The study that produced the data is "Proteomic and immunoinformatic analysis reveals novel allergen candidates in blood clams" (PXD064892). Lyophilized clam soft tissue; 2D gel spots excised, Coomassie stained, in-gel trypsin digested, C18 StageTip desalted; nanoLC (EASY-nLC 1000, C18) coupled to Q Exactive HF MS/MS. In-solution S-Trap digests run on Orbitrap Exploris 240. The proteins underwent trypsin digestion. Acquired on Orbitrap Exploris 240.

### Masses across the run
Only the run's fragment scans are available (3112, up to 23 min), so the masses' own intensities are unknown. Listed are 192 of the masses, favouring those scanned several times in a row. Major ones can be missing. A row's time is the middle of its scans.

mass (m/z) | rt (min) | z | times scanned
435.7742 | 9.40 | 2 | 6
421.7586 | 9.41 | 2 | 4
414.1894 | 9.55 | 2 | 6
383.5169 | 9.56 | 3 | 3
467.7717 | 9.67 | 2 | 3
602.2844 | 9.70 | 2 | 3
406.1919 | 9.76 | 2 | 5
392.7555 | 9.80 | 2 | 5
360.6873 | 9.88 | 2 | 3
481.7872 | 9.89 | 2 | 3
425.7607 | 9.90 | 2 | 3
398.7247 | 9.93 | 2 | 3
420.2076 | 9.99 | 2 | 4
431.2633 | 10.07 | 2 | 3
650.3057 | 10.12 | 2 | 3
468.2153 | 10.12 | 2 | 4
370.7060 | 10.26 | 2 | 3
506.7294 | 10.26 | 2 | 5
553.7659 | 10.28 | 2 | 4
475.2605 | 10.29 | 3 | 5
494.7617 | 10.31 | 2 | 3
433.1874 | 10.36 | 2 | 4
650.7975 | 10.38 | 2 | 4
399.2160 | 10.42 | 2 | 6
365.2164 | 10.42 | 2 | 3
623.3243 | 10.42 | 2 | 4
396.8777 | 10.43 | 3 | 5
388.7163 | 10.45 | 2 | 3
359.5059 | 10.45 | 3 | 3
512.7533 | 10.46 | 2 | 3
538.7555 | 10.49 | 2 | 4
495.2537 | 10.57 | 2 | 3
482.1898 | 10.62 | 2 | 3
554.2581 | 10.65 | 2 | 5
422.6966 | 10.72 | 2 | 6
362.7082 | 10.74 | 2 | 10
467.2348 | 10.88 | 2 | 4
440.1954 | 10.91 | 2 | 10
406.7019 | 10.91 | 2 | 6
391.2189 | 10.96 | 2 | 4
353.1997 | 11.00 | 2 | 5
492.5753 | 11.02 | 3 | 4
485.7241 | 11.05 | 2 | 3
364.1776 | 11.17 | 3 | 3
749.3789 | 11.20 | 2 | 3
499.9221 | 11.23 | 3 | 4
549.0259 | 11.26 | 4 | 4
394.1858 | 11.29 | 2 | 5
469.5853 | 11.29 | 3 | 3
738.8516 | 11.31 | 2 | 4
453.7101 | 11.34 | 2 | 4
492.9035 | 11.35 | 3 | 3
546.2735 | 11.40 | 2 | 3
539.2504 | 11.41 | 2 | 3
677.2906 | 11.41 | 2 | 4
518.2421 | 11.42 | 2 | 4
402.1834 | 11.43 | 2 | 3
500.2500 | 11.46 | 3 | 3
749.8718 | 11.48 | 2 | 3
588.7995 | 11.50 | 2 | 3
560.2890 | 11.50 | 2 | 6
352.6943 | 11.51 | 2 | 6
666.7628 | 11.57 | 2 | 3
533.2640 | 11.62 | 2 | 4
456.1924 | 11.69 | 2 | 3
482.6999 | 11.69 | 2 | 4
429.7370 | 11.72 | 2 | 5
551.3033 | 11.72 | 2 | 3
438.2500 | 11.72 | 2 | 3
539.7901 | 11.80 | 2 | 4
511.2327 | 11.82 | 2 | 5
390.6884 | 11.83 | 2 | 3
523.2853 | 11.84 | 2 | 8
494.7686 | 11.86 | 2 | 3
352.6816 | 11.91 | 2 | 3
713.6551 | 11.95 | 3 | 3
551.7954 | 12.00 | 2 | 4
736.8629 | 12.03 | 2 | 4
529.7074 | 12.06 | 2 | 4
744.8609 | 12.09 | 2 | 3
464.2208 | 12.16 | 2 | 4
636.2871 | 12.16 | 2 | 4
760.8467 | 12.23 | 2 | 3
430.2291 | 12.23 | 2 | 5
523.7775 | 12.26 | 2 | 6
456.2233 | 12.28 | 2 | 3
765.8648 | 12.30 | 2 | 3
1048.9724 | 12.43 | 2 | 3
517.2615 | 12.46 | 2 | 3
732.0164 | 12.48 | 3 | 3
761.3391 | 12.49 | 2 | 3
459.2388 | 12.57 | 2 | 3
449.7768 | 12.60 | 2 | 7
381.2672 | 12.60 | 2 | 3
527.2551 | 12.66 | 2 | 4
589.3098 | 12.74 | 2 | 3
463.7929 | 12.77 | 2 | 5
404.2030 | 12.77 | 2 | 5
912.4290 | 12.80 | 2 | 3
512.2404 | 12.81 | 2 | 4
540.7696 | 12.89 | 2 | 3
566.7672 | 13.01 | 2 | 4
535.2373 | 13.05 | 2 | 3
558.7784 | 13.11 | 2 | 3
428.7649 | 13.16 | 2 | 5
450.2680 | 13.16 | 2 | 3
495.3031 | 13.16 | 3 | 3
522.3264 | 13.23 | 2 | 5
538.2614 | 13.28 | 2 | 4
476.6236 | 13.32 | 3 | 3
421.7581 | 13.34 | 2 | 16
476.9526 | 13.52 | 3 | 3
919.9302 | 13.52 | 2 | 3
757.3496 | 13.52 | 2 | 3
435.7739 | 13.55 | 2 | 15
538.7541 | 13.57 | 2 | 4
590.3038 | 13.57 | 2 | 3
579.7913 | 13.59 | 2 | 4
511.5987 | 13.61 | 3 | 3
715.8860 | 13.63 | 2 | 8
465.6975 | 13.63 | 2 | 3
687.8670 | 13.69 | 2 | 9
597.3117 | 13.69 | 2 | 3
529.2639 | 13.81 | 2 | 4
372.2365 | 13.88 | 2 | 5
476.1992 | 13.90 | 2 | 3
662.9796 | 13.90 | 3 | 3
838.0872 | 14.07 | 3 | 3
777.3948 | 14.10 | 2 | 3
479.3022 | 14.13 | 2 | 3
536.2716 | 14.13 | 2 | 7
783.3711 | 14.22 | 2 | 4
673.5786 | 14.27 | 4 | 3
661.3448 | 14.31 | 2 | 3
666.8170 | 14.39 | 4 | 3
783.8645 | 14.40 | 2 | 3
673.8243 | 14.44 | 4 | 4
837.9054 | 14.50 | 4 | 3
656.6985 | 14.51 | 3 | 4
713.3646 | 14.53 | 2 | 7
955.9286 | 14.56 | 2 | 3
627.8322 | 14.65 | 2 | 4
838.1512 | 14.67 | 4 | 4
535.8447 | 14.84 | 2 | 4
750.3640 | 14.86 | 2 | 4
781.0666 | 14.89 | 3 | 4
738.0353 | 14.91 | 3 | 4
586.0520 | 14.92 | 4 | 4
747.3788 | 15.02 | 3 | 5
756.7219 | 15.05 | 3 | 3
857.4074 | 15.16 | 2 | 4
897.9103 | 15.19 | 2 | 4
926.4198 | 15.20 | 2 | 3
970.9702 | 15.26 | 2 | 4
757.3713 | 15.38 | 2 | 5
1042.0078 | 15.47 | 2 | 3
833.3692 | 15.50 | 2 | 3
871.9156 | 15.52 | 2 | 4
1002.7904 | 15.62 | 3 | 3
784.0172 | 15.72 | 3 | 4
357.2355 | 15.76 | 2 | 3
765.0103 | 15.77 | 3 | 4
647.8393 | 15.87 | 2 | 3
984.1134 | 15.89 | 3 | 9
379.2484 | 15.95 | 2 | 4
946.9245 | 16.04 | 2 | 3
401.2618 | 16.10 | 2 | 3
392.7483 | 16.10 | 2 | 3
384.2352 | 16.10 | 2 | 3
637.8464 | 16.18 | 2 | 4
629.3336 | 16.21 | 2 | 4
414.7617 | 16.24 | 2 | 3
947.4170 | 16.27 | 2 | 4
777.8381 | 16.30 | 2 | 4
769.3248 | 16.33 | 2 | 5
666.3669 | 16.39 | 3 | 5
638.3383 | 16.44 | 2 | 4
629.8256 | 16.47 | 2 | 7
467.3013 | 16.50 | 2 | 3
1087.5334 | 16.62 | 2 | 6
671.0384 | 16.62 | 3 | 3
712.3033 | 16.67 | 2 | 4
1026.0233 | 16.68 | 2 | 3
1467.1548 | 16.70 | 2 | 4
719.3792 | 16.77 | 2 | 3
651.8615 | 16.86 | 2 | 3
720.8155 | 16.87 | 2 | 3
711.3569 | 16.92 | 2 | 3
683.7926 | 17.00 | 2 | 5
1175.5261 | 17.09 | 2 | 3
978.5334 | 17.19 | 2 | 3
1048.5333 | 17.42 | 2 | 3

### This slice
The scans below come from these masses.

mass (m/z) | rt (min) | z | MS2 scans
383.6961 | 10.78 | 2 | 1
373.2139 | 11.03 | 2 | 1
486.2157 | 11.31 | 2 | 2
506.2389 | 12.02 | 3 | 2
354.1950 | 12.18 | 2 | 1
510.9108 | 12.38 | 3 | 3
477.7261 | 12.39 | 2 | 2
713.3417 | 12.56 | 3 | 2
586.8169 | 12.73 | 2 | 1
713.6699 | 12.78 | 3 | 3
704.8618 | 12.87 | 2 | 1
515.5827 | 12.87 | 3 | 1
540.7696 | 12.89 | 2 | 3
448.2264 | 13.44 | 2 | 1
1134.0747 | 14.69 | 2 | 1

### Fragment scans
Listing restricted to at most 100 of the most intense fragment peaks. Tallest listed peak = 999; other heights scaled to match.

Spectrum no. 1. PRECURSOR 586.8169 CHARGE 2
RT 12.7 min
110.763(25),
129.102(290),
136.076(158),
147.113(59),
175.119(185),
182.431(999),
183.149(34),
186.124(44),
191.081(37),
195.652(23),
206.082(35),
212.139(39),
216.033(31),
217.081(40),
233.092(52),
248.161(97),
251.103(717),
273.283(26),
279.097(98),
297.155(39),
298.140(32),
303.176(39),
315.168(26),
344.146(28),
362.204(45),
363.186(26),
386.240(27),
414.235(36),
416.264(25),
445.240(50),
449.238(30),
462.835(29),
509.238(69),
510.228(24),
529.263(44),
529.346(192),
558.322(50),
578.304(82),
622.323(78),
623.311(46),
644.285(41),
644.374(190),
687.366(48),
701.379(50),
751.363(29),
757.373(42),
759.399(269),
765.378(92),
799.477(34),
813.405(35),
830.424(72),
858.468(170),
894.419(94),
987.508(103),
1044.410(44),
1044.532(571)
Sequence: KGVDEVELQR
Chance of being right: 0.75
Peak annotations: y1 175.12; b2 186.12; y2 303.18; int. VDE 344.15; y3 416.26; b5 529.26; p-NH3++ 578.30; y5 644.37; b7 757.37; y8 987.51; y9 1044.53

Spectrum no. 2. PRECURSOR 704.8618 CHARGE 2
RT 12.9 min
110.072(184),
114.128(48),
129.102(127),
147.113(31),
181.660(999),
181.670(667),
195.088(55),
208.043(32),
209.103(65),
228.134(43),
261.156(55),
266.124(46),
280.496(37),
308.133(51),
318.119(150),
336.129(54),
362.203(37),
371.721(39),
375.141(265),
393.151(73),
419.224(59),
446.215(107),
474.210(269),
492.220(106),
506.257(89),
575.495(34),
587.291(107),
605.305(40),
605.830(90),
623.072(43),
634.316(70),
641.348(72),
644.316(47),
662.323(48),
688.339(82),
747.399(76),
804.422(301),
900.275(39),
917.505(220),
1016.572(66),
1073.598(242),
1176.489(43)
Sequence: [-17.0265]-QSHGVIGLQSGTNK
Chance of being right: 0.99
Peak annotations: imm H 110.07; y1-H2O 129.10; y1 147.11; int. HG 195.09; y2 261.16; a3 308.13; b3-H2O 318.12; b3 336.13; y3 362.20; b4-H2O 375.14; b4 393.15; y4 419.22; b5-H2O 474.21; b5 492.22; y5 506.26; b6-H2O 587.29; b6 605.31; y12++ 605.83; y6 634.32; b7-H2O 644.32; b7 662.32; y7 747.40; y8 804.42; y9 917.51; y10 1016.57; y11 1073.60

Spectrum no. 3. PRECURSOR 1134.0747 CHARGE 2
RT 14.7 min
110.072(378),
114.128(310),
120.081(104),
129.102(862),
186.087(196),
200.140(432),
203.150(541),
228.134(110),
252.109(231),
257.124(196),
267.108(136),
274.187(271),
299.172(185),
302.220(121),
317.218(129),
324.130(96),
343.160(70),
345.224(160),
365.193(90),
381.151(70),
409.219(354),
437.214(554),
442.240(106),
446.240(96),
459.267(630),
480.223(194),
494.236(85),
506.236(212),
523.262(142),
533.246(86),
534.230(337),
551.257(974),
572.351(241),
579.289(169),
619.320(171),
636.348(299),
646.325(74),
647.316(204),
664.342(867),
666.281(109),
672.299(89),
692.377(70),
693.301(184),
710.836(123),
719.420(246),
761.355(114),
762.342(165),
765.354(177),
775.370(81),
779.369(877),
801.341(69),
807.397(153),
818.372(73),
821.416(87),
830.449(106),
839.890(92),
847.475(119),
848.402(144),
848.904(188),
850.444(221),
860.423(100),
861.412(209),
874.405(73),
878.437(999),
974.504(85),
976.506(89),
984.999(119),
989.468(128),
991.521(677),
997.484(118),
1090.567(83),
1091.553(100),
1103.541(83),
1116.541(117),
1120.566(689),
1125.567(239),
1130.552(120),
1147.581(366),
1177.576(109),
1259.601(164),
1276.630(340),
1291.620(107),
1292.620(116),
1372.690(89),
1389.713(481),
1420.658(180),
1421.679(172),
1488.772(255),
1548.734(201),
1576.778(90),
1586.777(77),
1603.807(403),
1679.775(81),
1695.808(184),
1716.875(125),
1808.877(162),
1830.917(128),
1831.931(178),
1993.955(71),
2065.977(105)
Sequence: not identified

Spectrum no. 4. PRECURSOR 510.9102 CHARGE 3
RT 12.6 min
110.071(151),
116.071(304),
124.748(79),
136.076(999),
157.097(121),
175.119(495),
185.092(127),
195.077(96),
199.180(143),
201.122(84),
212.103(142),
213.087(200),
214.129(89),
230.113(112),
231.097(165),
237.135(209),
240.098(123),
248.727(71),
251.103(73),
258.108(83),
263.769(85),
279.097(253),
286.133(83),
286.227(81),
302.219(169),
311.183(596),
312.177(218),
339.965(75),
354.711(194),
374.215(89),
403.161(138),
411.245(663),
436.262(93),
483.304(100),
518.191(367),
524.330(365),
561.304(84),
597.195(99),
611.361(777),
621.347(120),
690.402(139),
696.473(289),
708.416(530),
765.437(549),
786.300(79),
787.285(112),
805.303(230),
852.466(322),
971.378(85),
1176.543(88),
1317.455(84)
Sequence: QEYDETGPSIVHR
Chance of being right: 0.90
Peak annotations: imm H 110.07; imm Y 136.08; int. PS-CO 157.10; y1 175.12; int. PS 185.09; int. SI 201.12; int. ET-H2O 213.09; a2 230.11; int. ET 231.10; int. VH 237.14; b2-H2O 240.10; int. YD-CO 251.10; b2 258.11; int. YD 279.10; y2 312.18; y6++ 354.71; y7-H2O++ 374.22; b3-H2O 403.16; y3 411.25; b4-H2O 518.19; y4 524.33; y5 611.36; y6-H2O 690.40; y6 708.42; y7 765.44; b7-H2O 805.30

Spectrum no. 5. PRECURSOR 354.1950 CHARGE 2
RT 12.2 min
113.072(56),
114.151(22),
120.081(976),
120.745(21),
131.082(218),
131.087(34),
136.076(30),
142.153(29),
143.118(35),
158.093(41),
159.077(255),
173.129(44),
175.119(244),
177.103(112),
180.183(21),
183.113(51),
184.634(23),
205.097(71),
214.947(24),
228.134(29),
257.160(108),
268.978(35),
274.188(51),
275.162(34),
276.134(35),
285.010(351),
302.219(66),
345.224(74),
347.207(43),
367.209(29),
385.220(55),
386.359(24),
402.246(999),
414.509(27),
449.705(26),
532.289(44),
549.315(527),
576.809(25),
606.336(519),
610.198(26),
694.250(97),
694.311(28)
Sequence: TGFGAVR
Chance of being right: 0.99
Peak annotations: imm F 120.08; a2 131.08; y1-NH3 158.09; b2 159.08; y1 175.12; int. GF-CO 177.10; int. GF 205.10; int. GAV 228.13; y2-NH3 257.16; y2 274.19; y5++ 275.16; int. FGA 276.13; y3 345.22; y4-NH3 385.22; y4 402.25; y5-NH3 532.29; y5 549.32; y6 606.34

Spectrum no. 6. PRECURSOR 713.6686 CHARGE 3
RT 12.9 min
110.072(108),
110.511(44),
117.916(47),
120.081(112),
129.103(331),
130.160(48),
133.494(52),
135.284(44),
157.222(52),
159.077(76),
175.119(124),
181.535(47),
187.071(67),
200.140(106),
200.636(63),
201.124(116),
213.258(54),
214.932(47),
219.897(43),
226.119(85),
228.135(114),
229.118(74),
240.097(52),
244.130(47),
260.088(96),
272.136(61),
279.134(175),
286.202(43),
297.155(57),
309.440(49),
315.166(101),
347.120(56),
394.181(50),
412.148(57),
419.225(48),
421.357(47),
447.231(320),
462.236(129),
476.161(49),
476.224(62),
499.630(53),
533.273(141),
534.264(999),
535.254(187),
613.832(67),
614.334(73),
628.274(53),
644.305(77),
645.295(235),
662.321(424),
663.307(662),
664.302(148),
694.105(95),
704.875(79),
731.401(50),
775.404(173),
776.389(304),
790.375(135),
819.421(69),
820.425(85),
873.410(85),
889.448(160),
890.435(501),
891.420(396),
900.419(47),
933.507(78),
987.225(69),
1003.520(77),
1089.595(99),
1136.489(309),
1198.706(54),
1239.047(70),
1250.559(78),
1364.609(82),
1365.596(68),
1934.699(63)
Sequence: KAESVN[+0.9840]TSGKDSGQSVSDWR
Chance of being right: 0.55
Peak annotations: y1 175.12; b2 200.14; y3 476.22; y5-H2O 644.31; y5-NH3 645.30; y5 662.32; b10 1003.52; y10 1136.49

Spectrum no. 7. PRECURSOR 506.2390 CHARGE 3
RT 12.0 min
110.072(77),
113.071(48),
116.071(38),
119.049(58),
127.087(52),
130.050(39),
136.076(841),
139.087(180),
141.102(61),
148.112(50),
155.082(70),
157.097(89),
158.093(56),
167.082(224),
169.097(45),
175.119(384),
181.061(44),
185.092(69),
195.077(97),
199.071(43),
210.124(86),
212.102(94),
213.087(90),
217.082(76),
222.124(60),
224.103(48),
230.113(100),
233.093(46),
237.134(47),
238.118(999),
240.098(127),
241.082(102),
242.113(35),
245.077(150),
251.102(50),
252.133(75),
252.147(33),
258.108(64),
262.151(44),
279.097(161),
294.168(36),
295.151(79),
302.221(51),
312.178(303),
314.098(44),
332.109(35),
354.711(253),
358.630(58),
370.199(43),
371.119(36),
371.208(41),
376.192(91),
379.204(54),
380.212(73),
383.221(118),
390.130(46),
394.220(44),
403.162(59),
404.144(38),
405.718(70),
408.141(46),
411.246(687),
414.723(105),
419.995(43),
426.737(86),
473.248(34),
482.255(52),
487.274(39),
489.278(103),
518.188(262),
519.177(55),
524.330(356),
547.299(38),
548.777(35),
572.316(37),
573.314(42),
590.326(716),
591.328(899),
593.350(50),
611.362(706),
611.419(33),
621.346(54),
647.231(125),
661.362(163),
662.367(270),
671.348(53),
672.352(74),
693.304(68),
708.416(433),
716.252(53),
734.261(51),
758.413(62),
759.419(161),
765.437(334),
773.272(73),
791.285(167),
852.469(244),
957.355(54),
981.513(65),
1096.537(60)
Sequence: QEYDESGPSIVHR
Chance of being right: 0.99
Peak annotations: imm H 110.07; int. GP-CO 127.09; imm Y 136.08; int. GP 155.08; int. PS-CO 157.10; y1-NH3 158.09; int. PS-H2O 167.08; y1 175.12; int. PS 185.09; int. ES-H2O 199.07; int. ES 217.08; int. SGP-H2O 224.10; a2 230.11; int. VH 237.13; b2-H2O 240.10; b2-NH3 241.08; int. SGP 242.11; int. DE 245.08; int. YD-CO 251.10; b2 258.11; int. YD 279.10; y2-H2O 294.17; y2-NH3 295.15; y2 312.18; int. DES-H2O 314.10; int. DES 332.11; y6++ 354.71; y7++ 383.22; int. EYD-H2O 390.13; y3-NH3 394.22; b3-H2O 403.16; b3-NH3 404.14; int. EYD 408.14; y3 411.25; y8++ 426.74; y9-H2O++ 482.26; b4-H2O 518.19; b4-NH3 519.18; y4 524.33; y10++ 548.78; y5-H2O 593.35; y5 611.36; b5-H2O 647.23; y6 708.42; b6-H2O 734.26; y7 765.44; b7-H2O 791.29; y8 852.47; y9 981.51; y10 1096.54

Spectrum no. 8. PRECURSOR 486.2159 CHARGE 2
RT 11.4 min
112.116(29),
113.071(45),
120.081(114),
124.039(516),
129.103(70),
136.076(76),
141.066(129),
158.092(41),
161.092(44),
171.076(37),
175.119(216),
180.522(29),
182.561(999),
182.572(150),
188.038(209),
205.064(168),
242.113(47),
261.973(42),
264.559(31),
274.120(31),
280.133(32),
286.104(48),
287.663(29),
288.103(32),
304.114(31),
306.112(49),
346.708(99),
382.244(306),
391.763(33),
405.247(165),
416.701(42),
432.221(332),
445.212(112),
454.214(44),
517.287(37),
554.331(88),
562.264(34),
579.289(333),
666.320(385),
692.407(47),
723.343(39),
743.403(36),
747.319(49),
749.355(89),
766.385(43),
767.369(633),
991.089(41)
Sequence: GM[+15.9949]TSFGAQ[+0.9840]R
Chance of being right: 0.98
Peak annotations: imm F 120.08; b2-CH4SO 141.07; y1-NH3 158.09; y1 175.12; b2 205.06; b3-CH4SO 242.11; b3-H2O 288.10; b3 306.11; y4 432.22; p-CH4SO++ 454.21; y5-NH3 562.26; y5 579.29; y6 666.32; y7-H2O 749.36; y7 767.37

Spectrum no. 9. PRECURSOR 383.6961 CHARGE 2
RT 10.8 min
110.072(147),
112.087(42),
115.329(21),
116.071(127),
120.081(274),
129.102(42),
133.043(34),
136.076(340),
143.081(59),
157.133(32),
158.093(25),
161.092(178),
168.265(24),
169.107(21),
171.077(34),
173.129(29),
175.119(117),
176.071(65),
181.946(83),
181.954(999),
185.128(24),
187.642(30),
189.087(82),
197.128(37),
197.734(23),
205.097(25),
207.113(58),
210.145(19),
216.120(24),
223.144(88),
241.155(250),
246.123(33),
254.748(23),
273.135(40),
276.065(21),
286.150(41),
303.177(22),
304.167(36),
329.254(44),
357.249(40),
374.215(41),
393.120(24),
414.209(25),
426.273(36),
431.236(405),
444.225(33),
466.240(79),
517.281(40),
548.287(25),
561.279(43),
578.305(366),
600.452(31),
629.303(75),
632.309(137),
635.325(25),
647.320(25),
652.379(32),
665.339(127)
Sequence: TSFGAQR
Chance of being right: 0.99
Peak annotations: imm R-NH3 112.09; imm F 120.08; y1-NH3 158.09; a2 161.09; b2-H2O 171.08; y1 175.12; b2 189.09; y4++ 216.12; y2-NH3 286.15; y2 303.18; y3 374.22; y4-NH3 414.21; y4 431.24; y5-NH3 561.28; y5 578.31; y6-H2O 647.32; y6 665.34

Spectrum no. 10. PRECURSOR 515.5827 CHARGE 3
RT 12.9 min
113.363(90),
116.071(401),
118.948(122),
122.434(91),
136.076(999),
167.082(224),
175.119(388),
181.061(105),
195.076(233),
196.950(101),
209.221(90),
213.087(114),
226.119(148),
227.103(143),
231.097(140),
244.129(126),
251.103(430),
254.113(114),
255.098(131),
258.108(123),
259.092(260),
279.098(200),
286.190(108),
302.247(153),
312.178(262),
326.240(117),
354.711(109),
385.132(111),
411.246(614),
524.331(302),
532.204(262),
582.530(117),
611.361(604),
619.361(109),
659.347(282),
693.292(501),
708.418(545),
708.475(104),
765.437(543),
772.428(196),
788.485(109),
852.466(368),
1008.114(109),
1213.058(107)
Sequence: unassigned

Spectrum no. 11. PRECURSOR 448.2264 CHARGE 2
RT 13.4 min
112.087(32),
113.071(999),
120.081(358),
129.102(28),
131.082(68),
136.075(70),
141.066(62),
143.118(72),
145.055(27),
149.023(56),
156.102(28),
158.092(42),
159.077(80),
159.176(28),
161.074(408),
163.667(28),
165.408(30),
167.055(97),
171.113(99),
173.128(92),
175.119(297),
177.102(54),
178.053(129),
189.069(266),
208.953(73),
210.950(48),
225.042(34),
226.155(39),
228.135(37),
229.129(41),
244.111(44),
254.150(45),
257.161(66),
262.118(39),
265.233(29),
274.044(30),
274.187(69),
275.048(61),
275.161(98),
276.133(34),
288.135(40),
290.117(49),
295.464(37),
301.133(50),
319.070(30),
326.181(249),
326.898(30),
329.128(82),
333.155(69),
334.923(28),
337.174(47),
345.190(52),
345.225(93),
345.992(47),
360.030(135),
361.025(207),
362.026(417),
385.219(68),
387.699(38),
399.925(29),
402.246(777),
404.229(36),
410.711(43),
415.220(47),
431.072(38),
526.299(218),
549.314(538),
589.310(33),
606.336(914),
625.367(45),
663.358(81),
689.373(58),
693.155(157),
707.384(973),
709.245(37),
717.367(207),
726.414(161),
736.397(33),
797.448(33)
Relative to scan 5, this peptide measures about 188.06 Da heavier. Recurring here: scan 5's y1, y2, y3, y4, y5, y5++ and y6.
Sequence: GMTGFGAVR
Chance of being right: 0.99
Peak annotations: imm R-NH3 112.09; imm F 120.08; int. TG-CO 131.08; int. TG-H2O 141.07; int. AV-CO 143.12; y1-NH3 158.09; int. TG 159.08; a2 161.07; int. AV 171.11; y1 175.12; b2 189.07; int. GAV 228.14; y2-NH3 257.16; int. GFG 262.12; y2 274.19; y5++ 275.16; int. FGA 276.13; b3 290.12; b4-H2O 329.13; int. GFGA 333.16; y7-H2O++ 345.19; y3 345.23; y4-NH3 385.22; y4 402.25; y8-H2O++ 410.71; y5 549.31; y6-NH3 589.31; y6 606.34; y7-H2O 689.37; y7 707.38

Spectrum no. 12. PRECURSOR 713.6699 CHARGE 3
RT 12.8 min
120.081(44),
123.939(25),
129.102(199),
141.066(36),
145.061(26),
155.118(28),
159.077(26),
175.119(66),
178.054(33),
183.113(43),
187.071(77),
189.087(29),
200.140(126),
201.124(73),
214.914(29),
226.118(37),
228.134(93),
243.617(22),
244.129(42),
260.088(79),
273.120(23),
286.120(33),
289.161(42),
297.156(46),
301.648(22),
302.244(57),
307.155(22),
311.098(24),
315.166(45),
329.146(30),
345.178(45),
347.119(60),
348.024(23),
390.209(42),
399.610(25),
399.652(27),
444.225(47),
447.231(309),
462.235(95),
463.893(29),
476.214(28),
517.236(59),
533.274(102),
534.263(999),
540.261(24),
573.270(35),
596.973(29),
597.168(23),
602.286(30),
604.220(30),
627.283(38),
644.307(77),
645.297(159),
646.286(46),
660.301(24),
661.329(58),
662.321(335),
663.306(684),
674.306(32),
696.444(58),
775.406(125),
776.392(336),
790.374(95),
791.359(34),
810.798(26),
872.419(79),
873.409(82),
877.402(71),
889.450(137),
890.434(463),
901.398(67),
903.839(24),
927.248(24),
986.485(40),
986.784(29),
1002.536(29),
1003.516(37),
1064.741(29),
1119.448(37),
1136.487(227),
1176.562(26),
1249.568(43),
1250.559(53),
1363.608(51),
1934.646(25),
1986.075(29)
Sequence: no reliable match

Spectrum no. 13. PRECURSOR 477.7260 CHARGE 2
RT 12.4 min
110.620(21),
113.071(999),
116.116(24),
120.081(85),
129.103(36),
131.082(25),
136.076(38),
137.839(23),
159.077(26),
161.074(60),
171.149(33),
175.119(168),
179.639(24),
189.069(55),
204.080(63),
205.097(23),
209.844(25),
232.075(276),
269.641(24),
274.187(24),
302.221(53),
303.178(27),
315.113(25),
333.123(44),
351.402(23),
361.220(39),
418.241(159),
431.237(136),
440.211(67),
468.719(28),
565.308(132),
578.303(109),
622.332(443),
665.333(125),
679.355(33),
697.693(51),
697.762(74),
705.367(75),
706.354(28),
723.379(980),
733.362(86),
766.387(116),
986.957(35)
Against scan 9, the neutral mass is about 188.06 Da heavier. The peaks in common include scan 9's y1, y2, y4, y5 and y6.
Sequence: GMTSFGAQR
Chance of being right: 0.99
Peak annotations: imm F 120.08; a2 161.07; y1 175.12; b2 189.07; y2 303.18; y4 431.24; y8-H2O++ 440.21; p-H2O++ 468.72; y5 578.30; y6 665.33; y7 766.39

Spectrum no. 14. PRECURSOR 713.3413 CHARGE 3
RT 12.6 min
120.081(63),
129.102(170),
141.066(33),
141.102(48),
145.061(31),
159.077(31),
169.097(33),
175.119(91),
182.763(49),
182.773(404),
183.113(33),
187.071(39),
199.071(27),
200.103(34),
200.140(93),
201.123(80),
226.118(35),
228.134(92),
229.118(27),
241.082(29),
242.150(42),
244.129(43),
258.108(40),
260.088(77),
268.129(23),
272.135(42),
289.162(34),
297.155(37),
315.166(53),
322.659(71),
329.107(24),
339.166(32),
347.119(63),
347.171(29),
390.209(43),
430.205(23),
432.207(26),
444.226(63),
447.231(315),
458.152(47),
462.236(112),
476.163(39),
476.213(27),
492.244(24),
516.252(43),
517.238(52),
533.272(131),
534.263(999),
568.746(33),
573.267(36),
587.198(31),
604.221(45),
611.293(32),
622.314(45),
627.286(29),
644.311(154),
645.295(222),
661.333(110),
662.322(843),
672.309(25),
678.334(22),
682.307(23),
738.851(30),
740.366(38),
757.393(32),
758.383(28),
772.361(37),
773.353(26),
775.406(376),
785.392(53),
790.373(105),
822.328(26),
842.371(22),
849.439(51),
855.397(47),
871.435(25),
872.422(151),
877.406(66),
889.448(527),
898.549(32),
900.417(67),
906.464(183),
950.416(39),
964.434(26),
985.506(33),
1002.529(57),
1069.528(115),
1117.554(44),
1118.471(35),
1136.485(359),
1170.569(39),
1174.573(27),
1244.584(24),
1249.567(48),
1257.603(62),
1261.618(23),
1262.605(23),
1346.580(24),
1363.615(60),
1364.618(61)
Sequence: unassigned

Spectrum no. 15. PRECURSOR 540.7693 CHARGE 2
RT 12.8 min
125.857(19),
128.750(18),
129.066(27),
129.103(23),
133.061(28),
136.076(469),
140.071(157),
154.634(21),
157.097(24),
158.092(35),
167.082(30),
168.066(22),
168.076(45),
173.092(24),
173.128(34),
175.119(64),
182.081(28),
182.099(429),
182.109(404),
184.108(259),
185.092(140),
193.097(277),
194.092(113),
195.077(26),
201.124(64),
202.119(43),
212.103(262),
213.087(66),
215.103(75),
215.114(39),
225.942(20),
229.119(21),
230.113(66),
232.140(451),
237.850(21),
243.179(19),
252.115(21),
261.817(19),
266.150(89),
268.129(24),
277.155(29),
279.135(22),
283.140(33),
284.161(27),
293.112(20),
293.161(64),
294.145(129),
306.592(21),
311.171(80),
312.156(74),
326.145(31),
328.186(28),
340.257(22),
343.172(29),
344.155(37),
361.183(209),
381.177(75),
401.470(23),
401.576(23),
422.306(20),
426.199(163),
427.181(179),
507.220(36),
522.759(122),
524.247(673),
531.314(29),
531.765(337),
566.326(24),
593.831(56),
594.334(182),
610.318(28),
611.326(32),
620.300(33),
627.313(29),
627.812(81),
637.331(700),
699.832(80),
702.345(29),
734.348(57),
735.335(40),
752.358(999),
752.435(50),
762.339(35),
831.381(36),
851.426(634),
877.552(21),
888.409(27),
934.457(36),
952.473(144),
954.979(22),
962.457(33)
Sequence: QTVDLYEGR
Chance of being right: 0.99
Peak annotations: imm Y 136.08; y1-NH3 158.09; int. TV-CO 173.13; y1 175.12; int. TV 201.12; a2 202.12; b2-H2O 212.10; b2-NH3 213.09; int. VD 215.10; y2-NH3 215.11; int. DL 229.12; b2 230.11; y2 232.14; int. LY 277.16; int. YE 293.11; b3-H2O 311.17; b3-NH3 312.16; int. VDL 328.19; y3-H2O 343.17; y3-NH3 344.16; y3 361.18; b4-H2O 426.20; b4-NH3 427.18; y4-NH3 507.22; y4 524.25; p-H2O++ 531.77; y5-NH3 620.30; y5 637.33; b6-H2O 702.35; y6-H2O 734.35; y6-NH3 735.34; y6 752.36; b7-H2O 831.38; y7 851.43; b8-H2O 888.41; y8-H2O 934.46; y8 952.47

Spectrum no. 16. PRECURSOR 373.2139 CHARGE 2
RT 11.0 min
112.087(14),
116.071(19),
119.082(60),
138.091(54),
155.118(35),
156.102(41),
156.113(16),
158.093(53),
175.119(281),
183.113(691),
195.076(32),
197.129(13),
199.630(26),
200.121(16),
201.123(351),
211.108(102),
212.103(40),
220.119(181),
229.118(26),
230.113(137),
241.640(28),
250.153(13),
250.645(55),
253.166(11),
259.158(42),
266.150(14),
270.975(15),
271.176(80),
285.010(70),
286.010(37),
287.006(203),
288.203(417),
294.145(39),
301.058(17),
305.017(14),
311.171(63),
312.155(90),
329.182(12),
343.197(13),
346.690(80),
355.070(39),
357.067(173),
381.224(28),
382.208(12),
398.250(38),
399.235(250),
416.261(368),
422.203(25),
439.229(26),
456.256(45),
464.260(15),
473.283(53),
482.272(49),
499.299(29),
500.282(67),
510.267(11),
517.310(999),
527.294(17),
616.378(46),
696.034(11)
Sequence: EVTGALR
Chance of being right: 0.85
Peak annotations: imm R-NH3 112.09; y1-NH3 158.09; y1 175.12; y4-NH3++ 200.12; a2 201.12; b2-H2O 211.11; int. TGA-H2O 212.10; b2 229.12; int. TGA 230.11; y5-H2O++ 250.15; y5-NH3++ 250.65; y5++ 259.16; y2-NH3 271.18; y2 288.20; b3-H2O 312.16; int. VTGA 329.18; int. TGAL 343.20; y4-H2O 398.25; y4-NH3 399.24; y4 416.26; y5-H2O 499.30; y5-NH3 500.28; y5 517.31; y6 616.38

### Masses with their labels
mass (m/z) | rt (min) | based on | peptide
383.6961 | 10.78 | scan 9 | TSFGAQR
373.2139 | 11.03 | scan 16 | EVTGALR
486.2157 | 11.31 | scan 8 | GM[+15.9949]TSFGAQ[+0.9840]R
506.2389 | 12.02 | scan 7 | QEYDESGPSIVHR
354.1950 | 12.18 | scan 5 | TGFGAVR
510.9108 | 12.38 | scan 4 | QEYDETGPSIVHR
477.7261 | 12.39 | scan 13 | GMTSFGAQR
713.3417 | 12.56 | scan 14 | unassigned
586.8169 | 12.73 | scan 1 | KGVDEVELQR (uncertain)
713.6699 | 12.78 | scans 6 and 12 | KAESVN[+0.9840]TSGKDSGQSVSDWR (uncertain)
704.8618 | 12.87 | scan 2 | [-17.0265]-QSHGVIGLQSGTNK
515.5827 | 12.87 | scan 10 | unassigned
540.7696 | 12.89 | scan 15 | QTVDLYEGR
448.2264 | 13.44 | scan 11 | GMTGFGAVR
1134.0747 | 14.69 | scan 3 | unassigned